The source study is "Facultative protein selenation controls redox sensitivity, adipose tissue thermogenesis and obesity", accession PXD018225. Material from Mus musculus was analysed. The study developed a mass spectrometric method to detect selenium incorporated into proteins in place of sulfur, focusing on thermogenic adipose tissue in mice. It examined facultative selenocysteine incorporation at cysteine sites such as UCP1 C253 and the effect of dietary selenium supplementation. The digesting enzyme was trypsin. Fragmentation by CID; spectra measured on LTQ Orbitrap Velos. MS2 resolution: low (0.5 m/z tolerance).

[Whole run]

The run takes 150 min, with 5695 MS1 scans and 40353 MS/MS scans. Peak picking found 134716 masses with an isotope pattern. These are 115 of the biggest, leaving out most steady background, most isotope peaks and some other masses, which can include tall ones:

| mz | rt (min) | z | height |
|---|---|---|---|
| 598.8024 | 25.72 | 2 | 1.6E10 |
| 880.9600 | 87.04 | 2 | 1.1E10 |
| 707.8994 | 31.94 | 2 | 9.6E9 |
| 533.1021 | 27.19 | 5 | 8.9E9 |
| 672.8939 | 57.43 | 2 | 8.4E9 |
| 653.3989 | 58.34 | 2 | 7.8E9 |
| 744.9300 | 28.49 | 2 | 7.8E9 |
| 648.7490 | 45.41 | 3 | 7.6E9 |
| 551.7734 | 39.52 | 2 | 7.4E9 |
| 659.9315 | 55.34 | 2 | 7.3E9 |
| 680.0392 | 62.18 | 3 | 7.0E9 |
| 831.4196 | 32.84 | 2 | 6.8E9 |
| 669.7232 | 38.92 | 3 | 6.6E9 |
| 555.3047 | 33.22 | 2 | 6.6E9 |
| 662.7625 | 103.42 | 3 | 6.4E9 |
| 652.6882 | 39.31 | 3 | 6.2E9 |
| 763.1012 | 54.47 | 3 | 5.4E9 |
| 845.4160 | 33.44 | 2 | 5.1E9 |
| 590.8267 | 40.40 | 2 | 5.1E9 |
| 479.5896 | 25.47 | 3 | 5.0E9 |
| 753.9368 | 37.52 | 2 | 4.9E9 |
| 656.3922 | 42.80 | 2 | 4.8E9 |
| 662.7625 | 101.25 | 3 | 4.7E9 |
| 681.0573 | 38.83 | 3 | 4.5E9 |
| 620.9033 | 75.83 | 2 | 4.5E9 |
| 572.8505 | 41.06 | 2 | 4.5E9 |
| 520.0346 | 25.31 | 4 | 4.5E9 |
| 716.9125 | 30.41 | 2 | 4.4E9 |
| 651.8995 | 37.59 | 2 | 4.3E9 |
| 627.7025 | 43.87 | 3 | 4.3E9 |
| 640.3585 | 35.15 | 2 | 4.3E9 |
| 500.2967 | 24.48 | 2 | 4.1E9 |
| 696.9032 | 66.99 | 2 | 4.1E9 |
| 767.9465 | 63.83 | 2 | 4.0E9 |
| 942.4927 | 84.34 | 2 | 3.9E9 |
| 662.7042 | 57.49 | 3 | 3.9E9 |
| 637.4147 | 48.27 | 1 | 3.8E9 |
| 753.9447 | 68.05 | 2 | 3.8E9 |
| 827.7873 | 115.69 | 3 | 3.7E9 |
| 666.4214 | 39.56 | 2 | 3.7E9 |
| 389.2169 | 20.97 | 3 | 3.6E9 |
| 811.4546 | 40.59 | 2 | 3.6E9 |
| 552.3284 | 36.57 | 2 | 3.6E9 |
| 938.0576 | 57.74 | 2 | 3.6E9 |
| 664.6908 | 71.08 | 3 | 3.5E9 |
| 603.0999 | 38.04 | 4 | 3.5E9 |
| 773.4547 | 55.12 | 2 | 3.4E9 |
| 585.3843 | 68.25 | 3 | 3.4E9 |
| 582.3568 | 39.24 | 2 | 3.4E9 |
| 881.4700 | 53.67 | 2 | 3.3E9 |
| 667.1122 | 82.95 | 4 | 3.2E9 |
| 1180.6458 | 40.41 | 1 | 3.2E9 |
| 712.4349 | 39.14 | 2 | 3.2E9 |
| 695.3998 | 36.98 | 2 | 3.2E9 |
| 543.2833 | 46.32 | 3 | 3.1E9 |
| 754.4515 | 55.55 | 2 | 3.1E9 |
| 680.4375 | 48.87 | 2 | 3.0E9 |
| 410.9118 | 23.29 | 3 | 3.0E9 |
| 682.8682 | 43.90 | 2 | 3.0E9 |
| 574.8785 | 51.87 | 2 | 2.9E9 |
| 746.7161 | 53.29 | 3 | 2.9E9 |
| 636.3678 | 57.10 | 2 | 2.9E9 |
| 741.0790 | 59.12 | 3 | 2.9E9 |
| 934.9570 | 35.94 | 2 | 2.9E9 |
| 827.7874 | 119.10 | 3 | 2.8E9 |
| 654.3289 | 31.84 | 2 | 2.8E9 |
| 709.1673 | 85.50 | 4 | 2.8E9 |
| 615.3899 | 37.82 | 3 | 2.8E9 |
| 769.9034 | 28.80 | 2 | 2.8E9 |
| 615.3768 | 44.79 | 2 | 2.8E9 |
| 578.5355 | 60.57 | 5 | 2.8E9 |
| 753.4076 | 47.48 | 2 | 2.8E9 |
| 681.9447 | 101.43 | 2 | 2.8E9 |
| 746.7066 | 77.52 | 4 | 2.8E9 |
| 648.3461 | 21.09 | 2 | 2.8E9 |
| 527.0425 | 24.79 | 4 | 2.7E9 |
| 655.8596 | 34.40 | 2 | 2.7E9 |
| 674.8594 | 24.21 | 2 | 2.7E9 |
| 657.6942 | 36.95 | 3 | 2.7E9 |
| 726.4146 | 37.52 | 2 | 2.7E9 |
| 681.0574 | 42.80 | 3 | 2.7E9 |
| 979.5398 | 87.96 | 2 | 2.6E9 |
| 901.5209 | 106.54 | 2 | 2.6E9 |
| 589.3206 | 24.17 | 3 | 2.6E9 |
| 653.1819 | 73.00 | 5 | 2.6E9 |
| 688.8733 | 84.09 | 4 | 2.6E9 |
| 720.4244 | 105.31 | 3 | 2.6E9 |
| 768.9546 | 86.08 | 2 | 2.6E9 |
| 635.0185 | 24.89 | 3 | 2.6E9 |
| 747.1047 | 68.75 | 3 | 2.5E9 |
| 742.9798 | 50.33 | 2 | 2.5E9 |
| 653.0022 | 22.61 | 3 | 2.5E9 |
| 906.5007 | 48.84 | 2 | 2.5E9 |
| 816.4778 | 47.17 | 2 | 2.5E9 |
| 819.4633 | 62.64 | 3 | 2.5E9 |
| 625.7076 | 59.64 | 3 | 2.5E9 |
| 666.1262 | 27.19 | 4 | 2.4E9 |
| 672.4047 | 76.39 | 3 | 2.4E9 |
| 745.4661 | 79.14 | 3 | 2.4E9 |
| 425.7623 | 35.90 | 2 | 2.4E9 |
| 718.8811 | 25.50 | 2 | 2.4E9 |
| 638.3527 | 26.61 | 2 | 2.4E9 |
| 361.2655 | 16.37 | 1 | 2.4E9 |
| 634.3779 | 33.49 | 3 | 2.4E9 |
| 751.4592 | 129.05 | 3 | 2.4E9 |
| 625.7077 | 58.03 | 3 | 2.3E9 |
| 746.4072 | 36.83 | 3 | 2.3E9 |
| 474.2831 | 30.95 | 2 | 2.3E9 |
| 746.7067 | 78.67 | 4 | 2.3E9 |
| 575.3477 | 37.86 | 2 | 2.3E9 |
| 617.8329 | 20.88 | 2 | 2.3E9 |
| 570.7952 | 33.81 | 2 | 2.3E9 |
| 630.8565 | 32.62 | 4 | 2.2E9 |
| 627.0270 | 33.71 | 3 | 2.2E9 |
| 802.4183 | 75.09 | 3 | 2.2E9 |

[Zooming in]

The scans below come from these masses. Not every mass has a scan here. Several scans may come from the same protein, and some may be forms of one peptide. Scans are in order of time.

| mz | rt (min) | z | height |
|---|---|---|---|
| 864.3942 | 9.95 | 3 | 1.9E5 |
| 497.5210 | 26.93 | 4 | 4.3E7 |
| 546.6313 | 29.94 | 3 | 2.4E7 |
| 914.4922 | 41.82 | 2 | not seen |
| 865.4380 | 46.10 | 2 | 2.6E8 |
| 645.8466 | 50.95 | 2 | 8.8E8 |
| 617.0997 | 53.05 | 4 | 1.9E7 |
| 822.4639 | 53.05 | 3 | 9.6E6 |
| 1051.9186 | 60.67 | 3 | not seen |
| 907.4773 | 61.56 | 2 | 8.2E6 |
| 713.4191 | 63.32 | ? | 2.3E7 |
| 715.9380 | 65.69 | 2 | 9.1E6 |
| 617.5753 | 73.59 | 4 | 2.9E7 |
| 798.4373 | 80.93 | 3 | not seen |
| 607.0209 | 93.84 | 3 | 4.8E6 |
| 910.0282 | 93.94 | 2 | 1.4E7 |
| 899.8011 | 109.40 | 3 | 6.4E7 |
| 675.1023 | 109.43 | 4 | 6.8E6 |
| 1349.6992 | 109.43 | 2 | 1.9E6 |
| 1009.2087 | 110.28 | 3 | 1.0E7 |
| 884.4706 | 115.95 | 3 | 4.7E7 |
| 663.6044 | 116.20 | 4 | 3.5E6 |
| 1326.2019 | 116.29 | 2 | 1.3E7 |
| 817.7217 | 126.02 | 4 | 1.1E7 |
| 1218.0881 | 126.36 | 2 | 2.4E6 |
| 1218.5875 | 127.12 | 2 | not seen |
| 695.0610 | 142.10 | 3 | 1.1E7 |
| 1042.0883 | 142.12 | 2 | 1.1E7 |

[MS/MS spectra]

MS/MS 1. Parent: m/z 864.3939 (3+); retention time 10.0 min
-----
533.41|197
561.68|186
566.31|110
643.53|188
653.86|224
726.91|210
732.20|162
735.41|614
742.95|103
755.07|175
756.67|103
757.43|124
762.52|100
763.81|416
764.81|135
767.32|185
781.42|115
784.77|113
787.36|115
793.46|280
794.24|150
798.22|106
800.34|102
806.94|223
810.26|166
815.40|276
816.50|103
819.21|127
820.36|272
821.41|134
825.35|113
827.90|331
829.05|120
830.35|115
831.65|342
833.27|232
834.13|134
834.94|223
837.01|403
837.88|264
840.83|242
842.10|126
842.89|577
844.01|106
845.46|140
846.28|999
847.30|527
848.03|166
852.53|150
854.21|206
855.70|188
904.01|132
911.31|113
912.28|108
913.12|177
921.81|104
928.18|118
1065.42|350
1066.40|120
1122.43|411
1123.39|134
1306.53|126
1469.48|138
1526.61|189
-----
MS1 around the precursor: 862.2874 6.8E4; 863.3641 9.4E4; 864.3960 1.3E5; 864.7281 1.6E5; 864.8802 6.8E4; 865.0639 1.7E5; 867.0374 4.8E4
Putative peptide: [+229.1629]-RNM[+15.9949]GGPYGGGNYGPGGSGGSGGYGGR
Assignment confidence: 60%
Alternatives: [+229.1629]-RNMGGP[+15.9949]YGGGNYGPGGSGGSGGYGGR (10%)
The peaks do not settle the modification site.
Annotation (first sequence): [(735.41, "b(12) 2+"), (763.81, "b(13) 2+"), (1122.43, "y(14)"), (1065.42, "y(13)"), (840.83, "b(15) 2+"), (653.86, "b(11) 2+"), (854.21, "y(10)"), (533.41, "y(13) 2+"), (1526.61, "b(13)"), (643.53, "y(15) 2+"), (561.68, "y(14) 2+"), (767.32, "y(9)"), (913.12, "b(17) 2+"), (1469.48, "b(12)"), (1123.39, "y(14) M+1"), (904.01, "b(17)-H2O 2+"), (1306.53, "b(11)"), (757.43, "y(18) 2+"), (1066.40, "y(13) M+1"), (911.31, "y(11)"), (566.31, "y(6)")]

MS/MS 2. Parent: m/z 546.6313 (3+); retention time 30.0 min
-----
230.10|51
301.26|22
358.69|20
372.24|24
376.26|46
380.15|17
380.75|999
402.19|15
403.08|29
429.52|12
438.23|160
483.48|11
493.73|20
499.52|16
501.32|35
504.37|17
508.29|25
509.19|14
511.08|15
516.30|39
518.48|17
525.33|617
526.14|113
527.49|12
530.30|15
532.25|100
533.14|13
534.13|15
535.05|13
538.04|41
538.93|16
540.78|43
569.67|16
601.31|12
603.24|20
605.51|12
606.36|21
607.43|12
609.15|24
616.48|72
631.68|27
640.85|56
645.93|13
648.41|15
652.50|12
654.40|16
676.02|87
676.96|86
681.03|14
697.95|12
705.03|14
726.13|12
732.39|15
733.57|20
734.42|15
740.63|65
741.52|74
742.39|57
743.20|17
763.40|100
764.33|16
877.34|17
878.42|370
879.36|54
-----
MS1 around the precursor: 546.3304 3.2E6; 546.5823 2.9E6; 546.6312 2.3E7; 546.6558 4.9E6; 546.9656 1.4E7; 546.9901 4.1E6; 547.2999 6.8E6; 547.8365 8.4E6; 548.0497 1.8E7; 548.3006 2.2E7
Putative peptide: [+229.1629]-TAVFDDC[+125.0477]RK[+229.1629]
Assignment confidence: 95%
Annotation: [(380.75, "y(3) 2+"), (878.42, "b(6)"), (438.23, "y(4) 2+"), (532.25, "y(2)"), (763.40, "b(5)"), (879.36, "b(6) M+1"), (376.26, "y(1)"), (501.32, "b(3)"), (764.33, "b(5) M+1"), (533.14, "y(2) M+1")]

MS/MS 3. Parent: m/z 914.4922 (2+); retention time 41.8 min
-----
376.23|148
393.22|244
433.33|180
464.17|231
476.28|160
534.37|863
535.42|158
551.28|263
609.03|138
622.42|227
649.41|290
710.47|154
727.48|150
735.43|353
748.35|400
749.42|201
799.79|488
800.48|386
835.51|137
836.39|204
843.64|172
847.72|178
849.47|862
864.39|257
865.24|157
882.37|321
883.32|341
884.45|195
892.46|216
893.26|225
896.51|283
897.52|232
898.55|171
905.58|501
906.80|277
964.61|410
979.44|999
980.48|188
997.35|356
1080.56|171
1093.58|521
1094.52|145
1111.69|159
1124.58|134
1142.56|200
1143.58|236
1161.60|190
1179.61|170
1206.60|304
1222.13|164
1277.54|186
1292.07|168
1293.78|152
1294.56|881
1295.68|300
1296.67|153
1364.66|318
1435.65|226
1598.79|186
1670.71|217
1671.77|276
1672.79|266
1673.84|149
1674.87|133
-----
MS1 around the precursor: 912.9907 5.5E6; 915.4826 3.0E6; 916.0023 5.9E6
Putative peptide: [+229.1629]-YASALEDTVDTGK[+229.1629]
Assignment confidence: 99%
Annotation: [(979.44, "b(7)"), (1294.56, "b(10)"), (534.37, "y(3)"), (849.47, "y(6)"), (1093.58, "y(8)"), (905.58, "p-H2O 2+"), (964.61, "y(7)"), (748.35, "y(5)"), (735.43, "b(5)"), (1364.66, "y(11)"), (1206.60, "y(9)"), (1295.68, "b(10) M+1"), (649.41, "y(4)"), (551.28, "b(3)"), (864.39, "b(6)"), (393.22, "b(1)"), (464.17, "b(2)"), (622.42, "b(4)"), (1435.65, "y(12)"), (749.42, "y(5) M+1"), (1161.60, "b(9)-H2O"), (980.48, "b(7) M+1"), (1277.54, "y(10) or b(10)-NH3"), (433.33, "y(2)"), (1080.56, "b(8)"), (1179.61, "b(9)"), (535.42, "y(3) M+1"), (865.24, "b(6) M+1"), (376.23, "y(1)"), (1094.52, "y(8) M+1")]

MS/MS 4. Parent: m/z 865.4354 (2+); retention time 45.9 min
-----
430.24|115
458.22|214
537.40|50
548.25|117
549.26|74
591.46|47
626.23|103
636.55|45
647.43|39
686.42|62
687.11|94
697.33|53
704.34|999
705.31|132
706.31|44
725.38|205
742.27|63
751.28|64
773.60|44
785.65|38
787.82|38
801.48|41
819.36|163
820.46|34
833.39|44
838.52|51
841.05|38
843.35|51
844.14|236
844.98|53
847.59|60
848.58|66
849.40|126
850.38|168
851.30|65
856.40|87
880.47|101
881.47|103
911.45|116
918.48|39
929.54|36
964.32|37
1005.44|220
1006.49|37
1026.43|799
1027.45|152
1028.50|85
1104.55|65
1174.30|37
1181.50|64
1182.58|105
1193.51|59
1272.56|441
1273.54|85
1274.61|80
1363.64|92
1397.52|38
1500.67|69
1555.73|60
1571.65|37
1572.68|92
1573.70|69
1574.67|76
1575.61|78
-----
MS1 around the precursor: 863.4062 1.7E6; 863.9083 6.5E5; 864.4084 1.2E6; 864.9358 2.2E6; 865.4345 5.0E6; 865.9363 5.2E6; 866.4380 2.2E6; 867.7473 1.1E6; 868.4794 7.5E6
Putative peptide: [+229.1629]-C[+125.0477]PAVWN[+0.9840]GSGAVSAR
Assignment confidence: 99%
Annotation: [(704.34, "y(8)"), (1026.43, "b(6)"), (1272.56, "y(13)"), (1005.44, "y(10)"), (458.22, "b(1)"), (725.38, "b(4)"), (819.36, "y(9)"), (1027.45, "b(6) M+1"), (705.31, "y(8) M+1"), (911.45, "b(5)"), (430.24, "a(1)"), (626.23, "b(3)"), (856.40, "p-H2O 2+"), (1273.54, "y(13) M+1"), (1104.55, "y(11)"), (686.42, "y(8)-H2O"), (1555.73, "b(13)"), (697.33, "a(4)"), (801.48, "y(9)-H2O"), (647.43, "y(7)"), (1397.52, "b(11)"), (1006.49, "y(10) M+1"), (820.46, "y(9) M+1")]

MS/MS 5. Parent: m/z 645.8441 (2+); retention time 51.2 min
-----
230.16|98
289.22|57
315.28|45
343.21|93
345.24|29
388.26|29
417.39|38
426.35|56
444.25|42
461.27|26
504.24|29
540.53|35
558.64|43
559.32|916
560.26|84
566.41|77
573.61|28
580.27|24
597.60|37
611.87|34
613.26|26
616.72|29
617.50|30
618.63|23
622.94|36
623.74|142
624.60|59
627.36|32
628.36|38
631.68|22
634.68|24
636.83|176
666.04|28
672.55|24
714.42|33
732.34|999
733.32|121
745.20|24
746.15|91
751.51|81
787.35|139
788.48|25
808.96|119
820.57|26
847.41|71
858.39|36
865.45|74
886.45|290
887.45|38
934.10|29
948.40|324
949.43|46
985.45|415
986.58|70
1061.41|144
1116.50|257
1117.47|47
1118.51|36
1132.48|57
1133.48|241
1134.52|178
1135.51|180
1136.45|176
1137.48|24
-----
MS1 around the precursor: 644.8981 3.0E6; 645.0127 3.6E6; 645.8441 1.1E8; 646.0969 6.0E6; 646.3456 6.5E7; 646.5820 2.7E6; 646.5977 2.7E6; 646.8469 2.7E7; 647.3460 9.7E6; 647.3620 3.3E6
Putative peptide: [+229.1629]-LTDC[+125.0477]VVMR
Assignment confidence: 99%
Annotation: [(732.34, "y(5)"), (559.32, "b(3)"), (985.45, "b(6)"), (948.40, "y(7)"), (886.45, "b(5)"), (1116.50, "b(7)"), (636.83, "p-H2O 2+"), (787.35, "b(4)"), (733.32, "y(5) M+1"), (343.21, "b(1)"), (560.26, "b(3) M+1"), (847.41, "y(6)"), (986.58, "b(6) M+1"), (426.35, "b(2)-H2O"), (1117.47, "b(7) M+1"), (949.43, "y(7) M+1"), (315.28, "a(1)"), (444.25, "b(2)"), (887.45, "b(5) M+1"), (858.39, "a(5)"), (504.24, "y(4)"), (388.26, "y(3)-NH3"), (788.48, "b(4) M+1")]

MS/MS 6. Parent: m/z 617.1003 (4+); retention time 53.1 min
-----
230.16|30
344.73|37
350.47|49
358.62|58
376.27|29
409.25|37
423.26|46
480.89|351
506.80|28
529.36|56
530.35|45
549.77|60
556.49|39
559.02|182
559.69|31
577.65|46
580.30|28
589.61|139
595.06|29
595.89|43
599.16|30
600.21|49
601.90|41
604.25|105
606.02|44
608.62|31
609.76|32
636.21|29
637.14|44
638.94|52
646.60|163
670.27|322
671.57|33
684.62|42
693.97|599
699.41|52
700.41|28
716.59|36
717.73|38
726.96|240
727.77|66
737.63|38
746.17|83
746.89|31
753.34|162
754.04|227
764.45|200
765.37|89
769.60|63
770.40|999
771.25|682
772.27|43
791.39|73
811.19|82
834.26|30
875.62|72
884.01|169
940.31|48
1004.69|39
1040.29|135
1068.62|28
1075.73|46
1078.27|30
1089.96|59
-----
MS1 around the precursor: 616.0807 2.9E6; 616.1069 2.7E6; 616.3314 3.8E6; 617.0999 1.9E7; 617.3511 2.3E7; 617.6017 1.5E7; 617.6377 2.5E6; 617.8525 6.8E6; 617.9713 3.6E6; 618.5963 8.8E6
Putative peptide: [+229.1629]-K[+229.1629]EEDC[+125.0477]K[+229.1629]EYVAAVLR
Assignment confidence: 99%
Annotation: [(693.97, "b(11) 3+"), (480.89, "b(4) 2+"), (670.27, "b(10) 3+"), (726.96, "b(12) 3+"), (764.45, "b(13) 3+ or b(6)-H2O 2+"), (559.02, "b(7) 3+"), (646.60, "b(9) 3+"), (753.34, "y(10) 2+"), (1040.29, "b(11) 2+"), (811.19, "y(11) 2+"), (791.39, "y(7)"), (875.62, "y(12) 2+"), (529.36, "y(5)"), (699.41, "b(2)-NH3"), (1004.69, "b(10) 2+"), (716.59, "b(2)"), (700.41, "b(2)-NH3 M+1")]

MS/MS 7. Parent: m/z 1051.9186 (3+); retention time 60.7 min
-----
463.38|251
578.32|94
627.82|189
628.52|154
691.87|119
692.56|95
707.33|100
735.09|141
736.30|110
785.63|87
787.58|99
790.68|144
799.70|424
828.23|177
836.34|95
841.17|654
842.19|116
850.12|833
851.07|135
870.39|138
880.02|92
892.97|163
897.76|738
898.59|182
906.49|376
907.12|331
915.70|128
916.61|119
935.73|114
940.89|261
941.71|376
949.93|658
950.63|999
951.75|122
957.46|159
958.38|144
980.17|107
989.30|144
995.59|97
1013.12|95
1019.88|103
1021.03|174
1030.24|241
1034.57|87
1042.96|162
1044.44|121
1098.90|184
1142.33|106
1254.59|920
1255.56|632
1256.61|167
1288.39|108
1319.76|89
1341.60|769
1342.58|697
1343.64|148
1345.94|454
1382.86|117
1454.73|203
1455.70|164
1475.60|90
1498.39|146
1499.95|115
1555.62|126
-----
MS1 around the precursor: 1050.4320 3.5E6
Putative peptide: [+229.1629]-SLK[+229.1629]QPLEQSQTISPLSSYEDSK[+229.1629] isolated at M+1
Assignment confidence: 85%
Annotation: [(1254.59, "y(9)"), (850.12, "b(11) 2+"), (1341.60, "y(10)"), (1342.58, "y(10) M+1"), (949.93, "y(15) 2+ or b(13) 2+"), (841.17, "b(11)-H2O 2+"), (1255.56, "y(9) M+1"), (1345.94, "b(20) 2+"), (799.70, "b(10) 2+"), (906.49, "b(12) 2+"), (463.38, "y(2)"), (1454.73, "y(11)"), (627.82, "b(7) 2+ or y(9) 2+"), (1098.90, "b(16) 2+"), (1455.70, "y(11) M+1"), (957.46, "y(6)"), (870.39, "y(5)"), (915.70, "b(4)"), (1555.62, "y(12)"), (1044.44, "y(7)"), (691.87, "b(8) 2+"), (1382.86, "b(8)"), (1288.39, "b(19) 2+"), (1142.33, "b(17) 2+"), (707.33, "y(4)"), (787.58, "b(3)"), (995.59, "b(5)-NH3"), (578.32, "y(3)")]

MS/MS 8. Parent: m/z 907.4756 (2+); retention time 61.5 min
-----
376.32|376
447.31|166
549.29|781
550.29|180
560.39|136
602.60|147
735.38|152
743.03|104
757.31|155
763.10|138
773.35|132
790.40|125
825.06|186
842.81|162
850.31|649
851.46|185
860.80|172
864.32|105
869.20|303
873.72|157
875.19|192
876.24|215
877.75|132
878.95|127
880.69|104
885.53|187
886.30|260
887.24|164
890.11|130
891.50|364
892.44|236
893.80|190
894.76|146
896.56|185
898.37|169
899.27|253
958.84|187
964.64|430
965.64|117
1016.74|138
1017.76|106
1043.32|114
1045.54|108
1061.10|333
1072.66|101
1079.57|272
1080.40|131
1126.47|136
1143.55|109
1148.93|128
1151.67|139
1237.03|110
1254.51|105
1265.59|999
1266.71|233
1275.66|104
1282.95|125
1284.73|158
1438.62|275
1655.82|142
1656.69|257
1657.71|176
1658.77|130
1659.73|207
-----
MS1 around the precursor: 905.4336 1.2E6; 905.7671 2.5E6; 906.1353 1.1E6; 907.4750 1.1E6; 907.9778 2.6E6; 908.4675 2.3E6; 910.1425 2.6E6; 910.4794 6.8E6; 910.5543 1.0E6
Putative peptide: [+229.1629]-GFN[+0.9840]GEDFEQLAK[+229.1629]
Assignment confidence: 98%
Annotation: [(1265.59, "y(9)"), (549.29, "b(3)"), (850.31, "b(6)"), (964.64, "y(6)"), (376.32, "y(1)"), (1438.62, "b(11)"), (1079.57, "y(7)"), (1266.71, "y(9) M+1"), (851.46, "b(6) M+1"), (550.29, "b(3) M+1"), (898.37, "p-H2O 2+"), (447.31, "y(2)"), (735.38, "b(5)"), (560.39, "y(3)"), (1126.47, "b(8)"), (1080.40, "y(7) M+1"), (965.64, "y(6) M+1"), (1254.51, "b(9)")]

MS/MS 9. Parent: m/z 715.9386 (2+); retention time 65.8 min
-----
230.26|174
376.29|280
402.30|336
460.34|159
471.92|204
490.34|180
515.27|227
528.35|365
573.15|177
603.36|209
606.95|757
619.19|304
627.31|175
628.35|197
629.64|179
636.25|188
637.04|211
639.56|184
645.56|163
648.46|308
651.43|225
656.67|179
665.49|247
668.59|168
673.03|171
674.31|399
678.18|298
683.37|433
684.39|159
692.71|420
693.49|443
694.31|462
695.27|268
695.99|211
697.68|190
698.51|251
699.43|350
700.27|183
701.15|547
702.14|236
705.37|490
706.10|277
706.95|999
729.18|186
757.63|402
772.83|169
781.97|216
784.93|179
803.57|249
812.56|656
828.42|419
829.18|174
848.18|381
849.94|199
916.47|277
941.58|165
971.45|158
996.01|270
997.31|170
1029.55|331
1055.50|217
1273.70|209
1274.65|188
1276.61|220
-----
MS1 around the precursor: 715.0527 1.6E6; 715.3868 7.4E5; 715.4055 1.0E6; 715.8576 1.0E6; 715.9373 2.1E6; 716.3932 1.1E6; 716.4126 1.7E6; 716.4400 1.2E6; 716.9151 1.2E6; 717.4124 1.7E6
Putative peptide: [+229.1629]-GDILEALNK[+229.1629]
Assignment confidence: 99%
Annotation: [(706.95, "p-H2O 2+"), (828.42, "b(6)"), (757.63, "b(5)"), (674.31, "y(4)"), (402.30, "b(2) or y(5) 2+"), (1029.55, "y(7)"), (376.29, "y(1)"), (916.47, "y(6)"), (803.57, "y(5)"), (515.27, "b(3)"), (1055.50, "b(8)"), (603.36, "y(3)"), (628.35, "b(4)"), (490.34, "y(2)"), (573.15, "y(8) 2+"), (941.58, "b(7)")]

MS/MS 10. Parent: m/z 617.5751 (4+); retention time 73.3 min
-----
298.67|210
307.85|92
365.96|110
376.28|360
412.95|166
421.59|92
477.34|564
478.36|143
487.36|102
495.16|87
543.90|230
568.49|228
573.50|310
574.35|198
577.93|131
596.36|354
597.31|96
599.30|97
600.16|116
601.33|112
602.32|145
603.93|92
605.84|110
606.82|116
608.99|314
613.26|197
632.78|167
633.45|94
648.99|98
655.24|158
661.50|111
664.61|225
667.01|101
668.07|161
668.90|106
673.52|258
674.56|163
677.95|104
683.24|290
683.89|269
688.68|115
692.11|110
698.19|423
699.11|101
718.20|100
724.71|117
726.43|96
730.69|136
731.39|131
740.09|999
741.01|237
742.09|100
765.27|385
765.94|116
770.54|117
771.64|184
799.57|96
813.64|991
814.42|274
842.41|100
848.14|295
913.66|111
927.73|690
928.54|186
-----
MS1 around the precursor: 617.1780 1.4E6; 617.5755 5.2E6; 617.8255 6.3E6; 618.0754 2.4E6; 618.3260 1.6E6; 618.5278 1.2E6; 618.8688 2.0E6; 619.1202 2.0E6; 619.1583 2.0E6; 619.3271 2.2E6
Putative peptide: [+229.1629]-SGSLREFEETLFC[+125.0477]HTK[+229.1629]
Assignment confidence: 99%
Annotation: [(740.09, "b(11) 2+"), (813.64, "b(12) 2+"), (927.73, "b(13) 2+"), (477.34, "y(2)"), (698.19, "b(15) 3+"), (376.28, "y(1)"), (568.49, "b(8) 2+"), (613.26, "p-H2O 4+"), (632.78, "b(9) 2+"), (478.36, "y(2) M+1"), (365.96, "b(5) 2+"), (667.01, "y(8) 2+"), (842.41, "y(4)")]

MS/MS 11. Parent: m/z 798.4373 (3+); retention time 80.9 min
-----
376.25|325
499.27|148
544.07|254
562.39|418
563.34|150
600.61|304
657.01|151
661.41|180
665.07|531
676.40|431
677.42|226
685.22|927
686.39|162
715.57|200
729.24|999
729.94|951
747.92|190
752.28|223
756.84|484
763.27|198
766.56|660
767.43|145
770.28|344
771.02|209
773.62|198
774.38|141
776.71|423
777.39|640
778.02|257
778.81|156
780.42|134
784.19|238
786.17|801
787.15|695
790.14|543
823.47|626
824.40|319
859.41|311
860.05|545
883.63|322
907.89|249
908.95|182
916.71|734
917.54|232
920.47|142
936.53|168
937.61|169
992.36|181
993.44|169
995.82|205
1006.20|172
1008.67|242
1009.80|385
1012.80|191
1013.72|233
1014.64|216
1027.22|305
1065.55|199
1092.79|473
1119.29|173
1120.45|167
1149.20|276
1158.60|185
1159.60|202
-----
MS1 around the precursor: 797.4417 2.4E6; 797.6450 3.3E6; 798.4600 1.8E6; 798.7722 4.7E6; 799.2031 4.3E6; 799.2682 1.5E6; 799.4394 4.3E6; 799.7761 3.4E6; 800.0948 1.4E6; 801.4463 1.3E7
Putative peptide: [+229.1629]-REVSPSSNLEEIFNWK[+229.1629]
Assignment confidence: 99%
Annotation: [(729.24, "b(11) 2+"), (786.17, "b(12) 2+"), (916.71, "b(14) 2+"), (823.47, "y(4)"), (665.07, "b(10) 2+"), (676.40, "y(3)"), (562.39, "y(2)"), (1009.80, "b(15) 2+"), (376.25, "y(1)"), (824.40, "y(4) M+1"), (859.41, "b(13) 2+"), (600.61, "b(9) 2+"), (544.07, "b(8) 2+"), (677.42, "y(3) M+1"), (1065.55, "y(6)"), (936.53, "y(5)"), (563.34, "y(2) M+1"), (780.42, "b(5)-H2O")]

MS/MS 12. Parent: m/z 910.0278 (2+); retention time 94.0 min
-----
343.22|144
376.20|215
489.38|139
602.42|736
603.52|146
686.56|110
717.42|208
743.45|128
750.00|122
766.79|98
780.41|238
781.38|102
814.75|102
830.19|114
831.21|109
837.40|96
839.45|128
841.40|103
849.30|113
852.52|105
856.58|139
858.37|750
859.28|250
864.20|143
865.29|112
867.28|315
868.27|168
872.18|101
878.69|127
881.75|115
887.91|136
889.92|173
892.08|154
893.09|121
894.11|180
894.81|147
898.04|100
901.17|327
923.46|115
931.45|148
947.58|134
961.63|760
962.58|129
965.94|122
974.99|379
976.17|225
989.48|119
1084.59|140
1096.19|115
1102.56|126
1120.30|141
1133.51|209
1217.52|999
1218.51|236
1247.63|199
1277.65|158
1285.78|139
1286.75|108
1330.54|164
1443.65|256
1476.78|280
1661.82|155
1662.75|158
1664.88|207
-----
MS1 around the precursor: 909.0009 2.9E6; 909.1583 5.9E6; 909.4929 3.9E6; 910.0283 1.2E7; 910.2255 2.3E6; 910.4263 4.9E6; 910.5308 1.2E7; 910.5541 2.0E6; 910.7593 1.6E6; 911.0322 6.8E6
Putative peptide: [+229.1629]-LTQNGDMLDLLK[+229.1629]
Assignment confidence: 99%
Annotation: [(1217.52, "b(9)"), (961.63, "y(6)"), (858.37, "b(6)"), (602.42, "y(3)"), (901.17, "p-H2O 2+"), (1476.78, "y(11)"), (1443.65, "b(11)"), (859.28, "b(6) M+1"), (1218.51, "b(9) M+1"), (376.20, "y(1)"), (1133.51, "y(8)"), (717.42, "y(4)"), (1247.63, "y(9)"), (1330.54, "b(10)"), (603.52, "y(3) M+1"), (343.22, "b(1)"), (1084.59, "b(8)-H2O"), (489.38, "y(2)"), (962.58, "y(6) M+1"), (743.45, "b(5)"), (1102.56, "b(8)"), (989.48, "b(7)"), (841.40, "b(6)-NH3")]

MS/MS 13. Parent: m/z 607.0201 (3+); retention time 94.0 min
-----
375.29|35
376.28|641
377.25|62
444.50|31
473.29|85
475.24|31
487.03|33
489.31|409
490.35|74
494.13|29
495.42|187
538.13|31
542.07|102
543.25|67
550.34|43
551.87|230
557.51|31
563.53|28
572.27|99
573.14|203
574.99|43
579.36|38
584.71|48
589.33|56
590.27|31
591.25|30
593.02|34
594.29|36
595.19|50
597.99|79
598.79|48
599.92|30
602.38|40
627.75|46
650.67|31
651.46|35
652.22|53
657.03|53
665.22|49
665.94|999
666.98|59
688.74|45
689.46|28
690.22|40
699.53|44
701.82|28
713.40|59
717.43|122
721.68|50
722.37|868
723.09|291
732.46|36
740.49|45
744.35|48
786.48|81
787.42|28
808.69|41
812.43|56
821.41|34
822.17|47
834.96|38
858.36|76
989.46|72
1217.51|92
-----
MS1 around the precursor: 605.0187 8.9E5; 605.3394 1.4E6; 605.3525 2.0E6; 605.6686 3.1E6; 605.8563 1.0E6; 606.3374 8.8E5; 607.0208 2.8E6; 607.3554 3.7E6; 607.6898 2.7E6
Same neutral mass as scan 12, in a different charge state and at about the same time. Recurring here: scan 12's b(6), b(7), b(9), y(1), y(2), y(3) and y(4).
Putative peptide: [+229.1629]-LTQNGDMLDLLK[+229.1629]
Assignment confidence: 99%
Annotation: [(665.94, "b(10) 2+"), (722.37, "b(11) 2+"), (376.28, "y(1)"), (489.31, "y(2)"), (551.87, "b(8) 2+"), (495.42, "b(7) 2+"), (717.43, "y(4)"), (572.27, "b(3)"), (1217.51, "b(9)"), (858.36, "b(6)"), (490.35, "y(2) M+1"), (989.46, "b(7)"), (377.25, "y(1) M+1"), (602.38, "y(3)")]

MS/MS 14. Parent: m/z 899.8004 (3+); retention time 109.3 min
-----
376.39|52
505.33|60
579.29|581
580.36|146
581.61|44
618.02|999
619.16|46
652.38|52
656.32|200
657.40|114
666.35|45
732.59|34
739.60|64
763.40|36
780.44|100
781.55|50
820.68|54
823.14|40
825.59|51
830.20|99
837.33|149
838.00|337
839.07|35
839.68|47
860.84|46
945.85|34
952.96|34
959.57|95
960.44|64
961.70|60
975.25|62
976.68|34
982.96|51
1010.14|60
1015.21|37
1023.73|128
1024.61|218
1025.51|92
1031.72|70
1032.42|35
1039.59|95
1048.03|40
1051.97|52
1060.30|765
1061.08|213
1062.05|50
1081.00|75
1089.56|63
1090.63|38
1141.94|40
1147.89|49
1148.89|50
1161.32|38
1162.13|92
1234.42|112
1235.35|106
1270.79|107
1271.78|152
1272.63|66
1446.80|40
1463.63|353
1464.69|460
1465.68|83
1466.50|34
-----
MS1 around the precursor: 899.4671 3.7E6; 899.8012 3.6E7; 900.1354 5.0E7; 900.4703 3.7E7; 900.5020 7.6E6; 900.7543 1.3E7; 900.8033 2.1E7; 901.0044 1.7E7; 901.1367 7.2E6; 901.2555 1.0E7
Putative peptide: [+229.1629]-FSDTRPWDPLNDMIQFEK[+229.1629]
Assignment confidence: 90%
Annotation: [(618.02, "b(8) 2+"), (1060.30, "y(15) 2+"), (579.29, "b(3)"), (1463.63, "y(10)"), (1024.61, "y(6)"), (837.33, "b(12) 2+"), (580.36, "b(3) M+1"), (1023.73, "b(15) 2+"), (1234.42, "b(8)"), (1235.35, "b(8) M+1"), (780.44, "y(4)"), (959.57, "b(14) 2+"), (1025.51, "y(6) M+1"), (505.33, "y(2)"), (652.38, "y(3)"), (376.39, "y(1)"), (781.55, "y(4) M+1"), (666.35, "b(9) 2+"), (763.40, "y(4)-NH3"), (732.59, "y(10) 2+")]

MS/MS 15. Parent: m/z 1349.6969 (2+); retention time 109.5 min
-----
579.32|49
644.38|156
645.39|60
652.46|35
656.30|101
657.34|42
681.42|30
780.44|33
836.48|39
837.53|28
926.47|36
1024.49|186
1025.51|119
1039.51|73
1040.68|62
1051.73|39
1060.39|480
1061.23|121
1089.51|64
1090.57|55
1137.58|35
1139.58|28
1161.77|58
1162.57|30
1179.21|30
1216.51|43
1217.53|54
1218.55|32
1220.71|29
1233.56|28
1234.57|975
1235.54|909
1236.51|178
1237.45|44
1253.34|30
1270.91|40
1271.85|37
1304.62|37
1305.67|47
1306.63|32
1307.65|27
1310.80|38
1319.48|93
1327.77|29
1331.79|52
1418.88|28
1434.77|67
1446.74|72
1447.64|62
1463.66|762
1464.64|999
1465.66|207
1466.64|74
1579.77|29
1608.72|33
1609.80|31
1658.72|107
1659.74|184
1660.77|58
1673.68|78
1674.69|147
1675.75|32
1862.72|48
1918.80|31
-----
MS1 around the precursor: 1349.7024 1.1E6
Compared with scan 14, this peptide measures about 1.00 Da heavier. Shared peaks include that scan's b(3), b(8), y(4), y(6) and y(15) 2+.
Putative peptide: [+229.1629]-FSDTRPWDPLN[+0.9840]DMIQFEK[+229.1629]
Assignment confidence: 65%
Alternatives: [+229.1629]-FSDTRPWDPLNDMIQFEK[+229.1629] isolated at M+1 (25%)
A deamidated peptide is hard to tell from a heavier isotope of the unmodified one.
Annotation (first sequence): [(1464.64, "y(10)"), (1234.57, "b(8)"), (1235.54, "b(8) M+1"), (1060.39, "y(15) 2+"), (1465.66, "y(10) M+1"), (1024.49, "y(6)"), (1674.69, "b(12)"), (1025.51, "y(6) M+1"), (1446.74, "y(10)-H2O"), (1217.53, "b(8)-NH3"), (579.32, "b(3)"), (1862.72, "y(13)"), (1216.51, "b(8)-H2O"), (836.48, "b(5)"), (780.44, "y(4)"), (1675.75, "b(12) M+1"), (1218.55, "b(8)-NH3 M+1"), (1918.80, "b(14)"), (1579.77, "y(11)"), (1139.58, "y(7)")]

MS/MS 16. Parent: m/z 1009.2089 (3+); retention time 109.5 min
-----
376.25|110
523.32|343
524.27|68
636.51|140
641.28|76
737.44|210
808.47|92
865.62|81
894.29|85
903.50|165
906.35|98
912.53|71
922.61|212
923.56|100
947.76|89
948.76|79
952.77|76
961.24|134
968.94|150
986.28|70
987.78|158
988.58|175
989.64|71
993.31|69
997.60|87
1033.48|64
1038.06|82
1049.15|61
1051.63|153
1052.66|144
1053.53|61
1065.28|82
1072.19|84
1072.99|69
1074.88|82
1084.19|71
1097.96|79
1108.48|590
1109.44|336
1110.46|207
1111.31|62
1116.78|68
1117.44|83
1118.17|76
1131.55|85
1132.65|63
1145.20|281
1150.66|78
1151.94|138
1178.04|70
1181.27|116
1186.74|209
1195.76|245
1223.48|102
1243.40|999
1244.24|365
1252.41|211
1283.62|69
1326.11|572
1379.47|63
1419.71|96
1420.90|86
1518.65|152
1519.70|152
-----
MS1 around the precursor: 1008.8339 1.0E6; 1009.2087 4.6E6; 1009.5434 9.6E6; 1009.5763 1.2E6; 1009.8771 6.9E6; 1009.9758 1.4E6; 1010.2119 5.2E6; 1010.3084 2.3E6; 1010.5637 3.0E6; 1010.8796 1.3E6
Putative peptide: [+229.1629]-GYC[+125.0477]EVTTPTLVQTQVEGGATLFK[+229.1629]
Assignment confidence: 99%
Annotation: [(1243.40, "b(21)-H2O 2+"), (1108.48, "b(7)"), (1326.11, "b(22) 2+"), (523.32, "y(2)"), (1109.44, "b(7) M+1"), (1145.20, "b(19) 2+"), (1195.76, "b(20) 2+"), (922.61, "y(7)"), (1252.41, "b(21) 2+"), (737.44, "y(4)"), (1186.74, "b(20)-H2O 2+"), (987.78, "b(15) 2+"), (1051.63, "y(8)"), (1519.70, "b(11) M+1"), (1518.65, "b(11)"), (636.51, "y(3)"), (376.25, "y(1)"), (923.56, "y(7) M+1"), (906.35, "b(5)"), (1419.71, "b(10)"), (808.47, "y(5)"), (1420.90, "b(10) M+1"), (1072.19, "b(17)-H2O 2+"), (865.62, "y(6) or b(13)-H2O 2+"), (1150.66, "y(9)"), (524.27, "y(2) M+1"), (1033.48, "y(8)-H2O")]

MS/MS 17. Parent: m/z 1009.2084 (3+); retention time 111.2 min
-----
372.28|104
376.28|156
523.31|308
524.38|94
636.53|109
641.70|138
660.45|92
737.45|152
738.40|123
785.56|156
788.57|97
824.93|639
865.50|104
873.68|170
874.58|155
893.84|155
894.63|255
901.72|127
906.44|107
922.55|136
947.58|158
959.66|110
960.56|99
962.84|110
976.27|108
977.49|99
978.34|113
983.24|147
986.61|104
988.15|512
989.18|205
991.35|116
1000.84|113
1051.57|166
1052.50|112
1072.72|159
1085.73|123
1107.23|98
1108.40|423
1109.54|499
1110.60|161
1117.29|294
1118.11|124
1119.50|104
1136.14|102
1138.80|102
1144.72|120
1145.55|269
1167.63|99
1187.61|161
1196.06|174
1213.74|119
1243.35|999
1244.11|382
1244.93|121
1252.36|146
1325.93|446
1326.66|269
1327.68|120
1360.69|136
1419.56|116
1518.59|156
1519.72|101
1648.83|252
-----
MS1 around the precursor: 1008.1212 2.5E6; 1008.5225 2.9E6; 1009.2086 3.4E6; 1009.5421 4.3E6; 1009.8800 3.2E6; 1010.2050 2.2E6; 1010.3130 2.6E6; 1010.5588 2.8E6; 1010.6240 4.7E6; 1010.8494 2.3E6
The same precursor as scan 16, but 2 min later. Shared peaks include that scan's b(21) 2+, b(22) 2+, y(1), y(2), y(3), y(4), y(7) and y(8).
Putative peptide: [+229.1629]-GYC[+125.0477]EVTTPTLVQTQVEGGATLFK[+229.1629]
Assignment confidence: 99%
Annotation: [(1243.35, "b(21)-H2O 2+"), (988.15, "b(15) 2+"), (1109.54, "b(18) 2+"), (1325.93, "b(22) 2+"), (1108.40, "b(7)"), (523.31, "y(2)"), (1145.55, "b(19) 2+"), (1196.06, "b(20) 2+"), (1051.57, "y(8)"), (376.28, "y(1)"), (737.45, "y(4)"), (1252.36, "b(21) 2+"), (922.55, "y(7)"), (1419.56, "b(10)"), (959.66, "y(16) 2+"), (636.53, "y(3)"), (906.44, "b(5)"), (865.50, "y(6)"), (1136.14, "b(19)-H2O 2+"), (524.38, "y(2) M+1")]

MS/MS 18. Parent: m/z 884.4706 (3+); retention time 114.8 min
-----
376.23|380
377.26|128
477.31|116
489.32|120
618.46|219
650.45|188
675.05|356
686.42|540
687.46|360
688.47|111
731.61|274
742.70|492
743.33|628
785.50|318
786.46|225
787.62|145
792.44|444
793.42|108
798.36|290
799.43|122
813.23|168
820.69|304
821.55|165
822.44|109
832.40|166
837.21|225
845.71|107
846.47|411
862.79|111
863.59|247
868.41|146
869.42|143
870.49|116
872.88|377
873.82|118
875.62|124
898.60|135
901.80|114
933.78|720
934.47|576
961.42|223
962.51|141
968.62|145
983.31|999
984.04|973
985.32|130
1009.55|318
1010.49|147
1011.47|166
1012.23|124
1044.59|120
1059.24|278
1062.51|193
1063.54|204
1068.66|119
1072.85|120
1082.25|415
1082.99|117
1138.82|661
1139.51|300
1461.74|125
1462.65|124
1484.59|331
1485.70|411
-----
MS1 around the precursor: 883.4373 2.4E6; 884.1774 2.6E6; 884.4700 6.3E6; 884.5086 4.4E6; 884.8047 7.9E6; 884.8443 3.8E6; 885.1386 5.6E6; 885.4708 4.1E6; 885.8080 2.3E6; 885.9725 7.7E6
Putative peptide: [+229.1629]-LQC[+125.0477]VPNPELLQTEDC[+125.0477]LK[+229.1629]
Assignment confidence: 90%
Annotation: [(1138.82, "b(16) 2+"), (1082.25, "b(15) 2+"), (376.23, "y(1)"), (675.05, "b(9) 2+"), (1009.55, "b(6)"), (798.36, "b(4)"), (731.61, "b(10) 2+"), (961.42, "y(5)"), (618.46, "b(8) 2+"), (1062.51, "y(6)"), (832.40, "y(4)"), (1010.49, "b(6) M+1"), (962.51, "y(5) M+1"), (377.26, "y(1) M+1"), (1461.74, "b(10)"), (1462.65, "b(10) M+1"), (799.43, "b(4) M+1"), (489.32, "y(2)")]

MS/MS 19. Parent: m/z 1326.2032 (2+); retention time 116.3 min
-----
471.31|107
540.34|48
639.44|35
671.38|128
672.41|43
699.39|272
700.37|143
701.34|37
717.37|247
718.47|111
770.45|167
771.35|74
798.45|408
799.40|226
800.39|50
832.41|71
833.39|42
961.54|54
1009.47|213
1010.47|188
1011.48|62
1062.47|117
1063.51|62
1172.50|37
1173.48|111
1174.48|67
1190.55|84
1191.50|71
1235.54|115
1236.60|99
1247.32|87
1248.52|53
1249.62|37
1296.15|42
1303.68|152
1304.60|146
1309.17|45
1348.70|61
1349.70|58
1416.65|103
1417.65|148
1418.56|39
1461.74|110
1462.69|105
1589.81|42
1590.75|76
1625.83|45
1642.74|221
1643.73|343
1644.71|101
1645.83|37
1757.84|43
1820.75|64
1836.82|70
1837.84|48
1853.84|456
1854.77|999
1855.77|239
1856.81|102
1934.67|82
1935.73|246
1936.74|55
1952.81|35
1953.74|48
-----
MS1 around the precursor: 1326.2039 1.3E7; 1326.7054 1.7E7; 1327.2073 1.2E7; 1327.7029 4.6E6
The same neutral mass as scan 18, at another charge, but 2 min later. Recurring here: scan 18's b(4), b(6), b(10), y(4), y(5) and y(6).
Putative peptide: [+229.1629]-LQC[+125.0477]VPNPELLQTEDC[+125.0477]LK[+229.1629]
Assignment confidence: 99%
Annotation: [(1853.84, "y(13)"), (798.45, "b(4)"), (699.39, "b(3) or y(3)-H2O"), (717.37, "y(3)"), (799.40, "b(4) M+1"), (1642.74, "y(11)"), (1009.47, "b(6)"), (770.45, "a(4)"), (1303.68, "y(8)"), (1304.60, "y(8) M+1"), (671.38, "a(3)"), (1062.47, "y(6)"), (1235.54, "b(8)"), (1173.48, "y(7)-NH3"), (718.47, "y(3) M+1"), (1461.74, "b(10)"), (471.31, "b(2)"), (1462.69, "b(10) M+1"), (1416.65, "y(9)"), (1236.60, "b(8) M+1"), (1190.55, "y(7)"), (1934.67, "b(14)"), (832.41, "y(4)"), (1191.50, "y(7) M+1"), (1836.82, "y(13)-NH3"), (1174.48, "y(7)-NH3 M+1"), (1063.51, "y(6) M+1"), (1348.70, "b(9)"), (1349.70, "b(9) M+1"), (961.54, "y(5)"), (1953.74, "y(14) M+1"), (1837.84, "y(13)-NH3 M+1"), (1625.83, "y(11)-NH3"), (833.39, "y(4) M+1"), (1589.81, "b(11)"), (1172.50, "y(7)-H2O"), (1952.81, "y(14)")]

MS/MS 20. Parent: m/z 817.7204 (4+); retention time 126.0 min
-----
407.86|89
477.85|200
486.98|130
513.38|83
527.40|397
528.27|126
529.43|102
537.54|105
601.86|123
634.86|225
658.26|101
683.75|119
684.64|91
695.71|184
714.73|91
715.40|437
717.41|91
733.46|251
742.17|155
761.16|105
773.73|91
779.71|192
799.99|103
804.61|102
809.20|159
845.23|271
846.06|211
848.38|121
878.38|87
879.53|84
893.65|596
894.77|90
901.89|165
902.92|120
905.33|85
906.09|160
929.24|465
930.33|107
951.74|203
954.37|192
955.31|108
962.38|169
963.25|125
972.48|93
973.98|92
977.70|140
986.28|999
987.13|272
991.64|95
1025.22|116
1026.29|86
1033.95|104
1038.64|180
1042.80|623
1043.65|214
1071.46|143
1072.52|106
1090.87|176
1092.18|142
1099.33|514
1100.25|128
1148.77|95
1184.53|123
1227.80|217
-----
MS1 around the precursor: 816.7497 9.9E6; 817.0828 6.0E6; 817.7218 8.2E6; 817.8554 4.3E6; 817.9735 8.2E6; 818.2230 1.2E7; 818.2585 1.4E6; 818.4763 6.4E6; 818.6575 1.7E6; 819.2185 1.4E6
Putative peptide: [+229.1629]-NGQWVGTVLLNAC[+125.0477]EIIERPSK[+229.1629]K[+229.1629]
Assignment confidence: 99%
Annotation: [(986.28, "y(12) 2+"), (1042.80, "y(13) 2+"), (893.65, "y(10) 2+"), (1099.33, "y(14) 2+"), (929.24, "y(11) 2+"), (715.40, "b(4)"), (733.46, "y(2)"), (1227.80, "y(17) 2+"), (779.71, "y(9) 2+"), (742.17, "b(12) 2+"), (1071.46, "b(8)"), (1184.53, "b(9)"), (1072.52, "b(8) M+1"), (537.54, "y(5) 2+"), (1148.77, "y(15) 2+"), (972.48, "b(7)")]

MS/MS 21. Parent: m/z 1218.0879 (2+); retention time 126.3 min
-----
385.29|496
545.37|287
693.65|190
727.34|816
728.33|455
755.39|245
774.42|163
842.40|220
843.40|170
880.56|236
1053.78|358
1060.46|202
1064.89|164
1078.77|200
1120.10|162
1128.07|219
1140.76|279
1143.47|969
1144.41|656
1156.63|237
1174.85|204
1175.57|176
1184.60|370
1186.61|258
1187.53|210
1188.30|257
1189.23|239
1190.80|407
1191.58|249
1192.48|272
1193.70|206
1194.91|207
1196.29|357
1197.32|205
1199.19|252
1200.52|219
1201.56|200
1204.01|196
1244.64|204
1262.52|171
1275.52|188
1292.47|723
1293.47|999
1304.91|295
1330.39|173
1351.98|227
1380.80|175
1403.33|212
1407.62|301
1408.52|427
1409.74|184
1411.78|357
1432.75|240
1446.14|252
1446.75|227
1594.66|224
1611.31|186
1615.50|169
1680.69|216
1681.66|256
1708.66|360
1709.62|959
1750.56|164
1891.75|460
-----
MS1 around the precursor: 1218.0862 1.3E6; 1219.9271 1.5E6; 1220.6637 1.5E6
Putative peptide: [+229.1629]-SC[+125.0477]PISWDTYWDLNDPLR
Assignment confidence: 99%
Annotation: [(1143.47, "b(7)"), (727.34, "y(6)"), (1292.47, "y(10)"), (1144.41, "b(7) M+1"), (385.29, "y(3)"), (728.33, "y(6) M+1"), (1708.66, "b(11)"), (1407.62, "y(11)"), (1681.66, "y(13) M+1"), (1191.58, "y(9)"), (755.39, "b(4)"), (842.40, "y(7) or b(5)"), (1680.69, "y(13)"), (1244.64, "b(8)"), (1060.46, "y(16) 2+"), (1275.52, "y(10)-NH3")]

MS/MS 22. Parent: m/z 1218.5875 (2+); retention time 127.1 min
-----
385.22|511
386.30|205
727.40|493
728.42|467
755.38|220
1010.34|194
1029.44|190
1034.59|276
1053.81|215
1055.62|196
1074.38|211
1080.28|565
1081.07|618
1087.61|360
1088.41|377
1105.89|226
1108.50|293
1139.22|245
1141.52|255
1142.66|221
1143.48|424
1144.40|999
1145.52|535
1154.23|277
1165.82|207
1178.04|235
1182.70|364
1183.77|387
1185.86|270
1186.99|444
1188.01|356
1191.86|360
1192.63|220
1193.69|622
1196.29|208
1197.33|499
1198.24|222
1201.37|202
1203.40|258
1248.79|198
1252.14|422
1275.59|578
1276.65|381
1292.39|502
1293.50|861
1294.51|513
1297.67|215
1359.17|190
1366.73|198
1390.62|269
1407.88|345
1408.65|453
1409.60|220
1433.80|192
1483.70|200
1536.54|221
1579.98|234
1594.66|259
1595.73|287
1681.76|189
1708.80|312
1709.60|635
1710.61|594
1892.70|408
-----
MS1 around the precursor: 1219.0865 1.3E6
Compared with scan 21, this peptide measures about 1.00 Da heavier. Shared peaks include that scan's b(4), b(7), b(11) and y(3).
Putative peptide: [+229.1629]-SC[+125.0477]PISWDTYWDLN[+0.9840]DPLR
Assignment confidence: 75%
Annotation: [(1293.50, "y(10)"), (1294.51, "y(10) M+1"), (385.22, "y(3)"), (727.40, "a(4)"), (1408.65, "y(11)"), (1143.48, "b(7)"), (1708.80, "b(11)"), (1595.73, "y(12) M+1"), (1390.62, "y(11)-H2O"), (1594.66, "y(12)"), (1409.60, "y(11) M+1"), (755.38, "b(4)"), (1010.34, "b(6)-H2O"), (1029.44, "y(8)"), (1681.76, "y(13)")]

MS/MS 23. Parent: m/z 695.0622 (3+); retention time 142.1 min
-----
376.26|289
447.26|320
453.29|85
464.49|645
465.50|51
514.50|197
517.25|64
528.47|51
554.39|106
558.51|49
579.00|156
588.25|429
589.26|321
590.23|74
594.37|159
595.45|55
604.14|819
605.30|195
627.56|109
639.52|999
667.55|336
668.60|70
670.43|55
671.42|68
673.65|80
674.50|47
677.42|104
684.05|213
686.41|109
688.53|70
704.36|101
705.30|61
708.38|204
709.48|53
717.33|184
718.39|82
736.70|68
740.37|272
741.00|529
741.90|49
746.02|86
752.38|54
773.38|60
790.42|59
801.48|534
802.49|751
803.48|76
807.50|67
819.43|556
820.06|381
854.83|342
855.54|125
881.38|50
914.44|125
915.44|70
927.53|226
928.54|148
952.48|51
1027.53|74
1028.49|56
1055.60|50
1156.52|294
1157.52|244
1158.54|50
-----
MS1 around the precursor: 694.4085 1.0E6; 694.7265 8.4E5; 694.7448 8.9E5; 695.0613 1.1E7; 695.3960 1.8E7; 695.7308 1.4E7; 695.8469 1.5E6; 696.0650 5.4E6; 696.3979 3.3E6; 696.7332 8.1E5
Putative peptide: [+229.1629]-MEDVPLLEPLIC[+125.0477]K[+229.1629]
Assignment confidence: 99%
Annotation: [(604.14, "y(2)"), (464.49, "y(5) 2+"), (801.48, "b(5)"), (854.83, "b(12) 2+"), (1156.52, "b(8)"), (376.26, "y(1)"), (740.37, "b(11) 2+ or y(10) 2+"), (1157.52, "b(8) M+1"), (927.53, "y(5)"), (684.05, "b(10) 2+"), (514.50, "b(7) 2+"), (717.33, "y(3)"), (579.00, "b(8) 2+"), (928.54, "y(5) M+1"), (914.44, "b(6)"), (627.56, "b(9) 2+"), (686.41, "b(4)-H2O"), (704.36, "b(4)"), (718.39, "y(3) M+1"), (1027.53, "b(7)"), (915.44, "b(6) M+1"), (705.30, "b(4) M+1"), (1028.49, "b(7) M+1")]

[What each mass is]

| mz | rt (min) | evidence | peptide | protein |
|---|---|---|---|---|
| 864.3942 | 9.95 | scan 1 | [+229.1629]-RNM[+15.9949]GGPYGGGNYGPGGSGGSGGYGGR (uncertain) | Hnrnpa2b1, if the peptide is right |
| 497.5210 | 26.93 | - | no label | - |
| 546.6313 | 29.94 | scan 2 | [+229.1629]-TAVFDDC[+125.0477]RK[+229.1629] | Stxbp3 |
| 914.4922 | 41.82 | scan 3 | [+229.1629]-YASALEDTVDTGK[+229.1629] | Abhd15 |
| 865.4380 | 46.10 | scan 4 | [+229.1629]-C[+125.0477]PAVWN[+0.9840]GSGAVSAR | Stxbp3 |
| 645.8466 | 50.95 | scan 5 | [+229.1629]-LTDC[+125.0477]VVMR | Hnrnpa2b1 (or a close relative) |
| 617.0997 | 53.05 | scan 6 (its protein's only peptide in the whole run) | [+229.1629]-K[+229.1629]EEDC[+125.0477]K[+229.1629]EYVAAVLR | Vps11 (rests on one peptide) |
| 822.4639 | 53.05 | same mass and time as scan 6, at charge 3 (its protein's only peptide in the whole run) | [+229.1629]-K[+229.1629]EEDC[+125.0477]K[+229.1629]EYVAAVLR | Vps11 (rests on one peptide) |
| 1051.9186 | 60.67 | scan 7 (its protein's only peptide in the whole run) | [+229.1629]-SLK[+229.1629]QPLEQSQTISPLSSYEDSK[+229.1629] isolated at M+1 | Znf148 (rests on one peptide) |
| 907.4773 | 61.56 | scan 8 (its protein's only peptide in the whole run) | [+229.1629]-GFN[+0.9840]GEDFEQLAK[+229.1629] | Cnst (rests on one peptide) |
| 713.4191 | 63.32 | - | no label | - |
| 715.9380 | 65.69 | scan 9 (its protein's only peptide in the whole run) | [+229.1629]-GDILEALNK[+229.1629] | Mideas (rests on one peptide) |
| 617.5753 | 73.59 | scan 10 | [+229.1629]-SGSLREFEETLFC[+125.0477]HTK[+229.1629] | Abhd15 |
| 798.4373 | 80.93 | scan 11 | [+229.1629]-REVSPSSNLEEIFNWK[+229.1629] | Abhd15 |
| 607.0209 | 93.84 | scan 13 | [+229.1629]-LTQNGDMLDLLK[+229.1629] | Dock4 |
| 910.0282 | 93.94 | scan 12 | [+229.1629]-LTQNGDMLDLLK[+229.1629] | Dock4 |
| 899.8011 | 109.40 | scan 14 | [+229.1629]-FSDTRPWDPLNDMIQFEK[+229.1629] | Osbpl8 |
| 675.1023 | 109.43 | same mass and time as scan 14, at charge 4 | [+229.1629]-FSDTRPWDPLNDMIQFEK[+229.1629] | Osbpl8 |
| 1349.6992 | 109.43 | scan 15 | [+229.1629]-FSDTRPWDPLN[+0.9840]DMIQFEK[+229.1629] (uncertain) | Osbpl8 |
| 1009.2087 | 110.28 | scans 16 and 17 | [+229.1629]-GYC[+125.0477]EVTTPTLVQTQVEGGATLFK[+229.1629] | Nars1 |
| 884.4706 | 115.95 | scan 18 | [+229.1629]-LQC[+125.0477]VPNPELLQTEDC[+125.0477]LK[+229.1629] | Vac14 |
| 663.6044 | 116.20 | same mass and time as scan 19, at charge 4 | [+229.1629]-LQC[+125.0477]VPNPELLQTEDC[+125.0477]LK[+229.1629] | Vac14 |
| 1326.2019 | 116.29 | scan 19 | [+229.1629]-LQC[+125.0477]VPNPELLQTEDC[+125.0477]LK[+229.1629] | Vac14 |
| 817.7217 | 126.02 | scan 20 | [+229.1629]-NGQWVGTVLLNAC[+125.0477]EIIERPSK[+229.1629]K[+229.1629] | Osbpl8 |
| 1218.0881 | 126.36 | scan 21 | [+229.1629]-SC[+125.0477]PISWDTYWDLNDPLR | Abhd15 |
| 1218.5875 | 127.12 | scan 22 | [+229.1629]-SC[+125.0477]PISWDTYWDLN[+0.9840]DPLR (uncertain) | Abhd15, if the peptide is right |
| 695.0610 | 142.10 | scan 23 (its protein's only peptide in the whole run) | [+229.1629]-MEDVPLLEPLIC[+125.0477]K[+229.1629] | Wdr20 (rests on one peptide) |
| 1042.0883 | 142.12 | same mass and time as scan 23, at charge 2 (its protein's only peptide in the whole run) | [+229.1629]-MEDVPLLEPLIC[+125.0477]K[+229.1629] | Wdr20 (rests on one peptide) |

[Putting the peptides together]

- Scans 2 and 4: 2 peptides of Syntaxin-binding protein 3 (Stxbp3, Q60770). These scans cover residues 20-28 and 501-514 of its 592 residues.
- Scans 3, 10, 11 and 21: 4 peptides of Protein ABHD15 (Abhd15, Q5F2F2). These scans cover residues 286-298, 302-334 and 439-454 of its 459 residues. Scan 22 may belong here too.
- Scans 14, 15 and 20: 2 peptides of Oxysterol-binding protein-related protein 8 (Osbpl8, B9EJ86). These scans cover residues 184-205 and 745-762 of its 889 residues.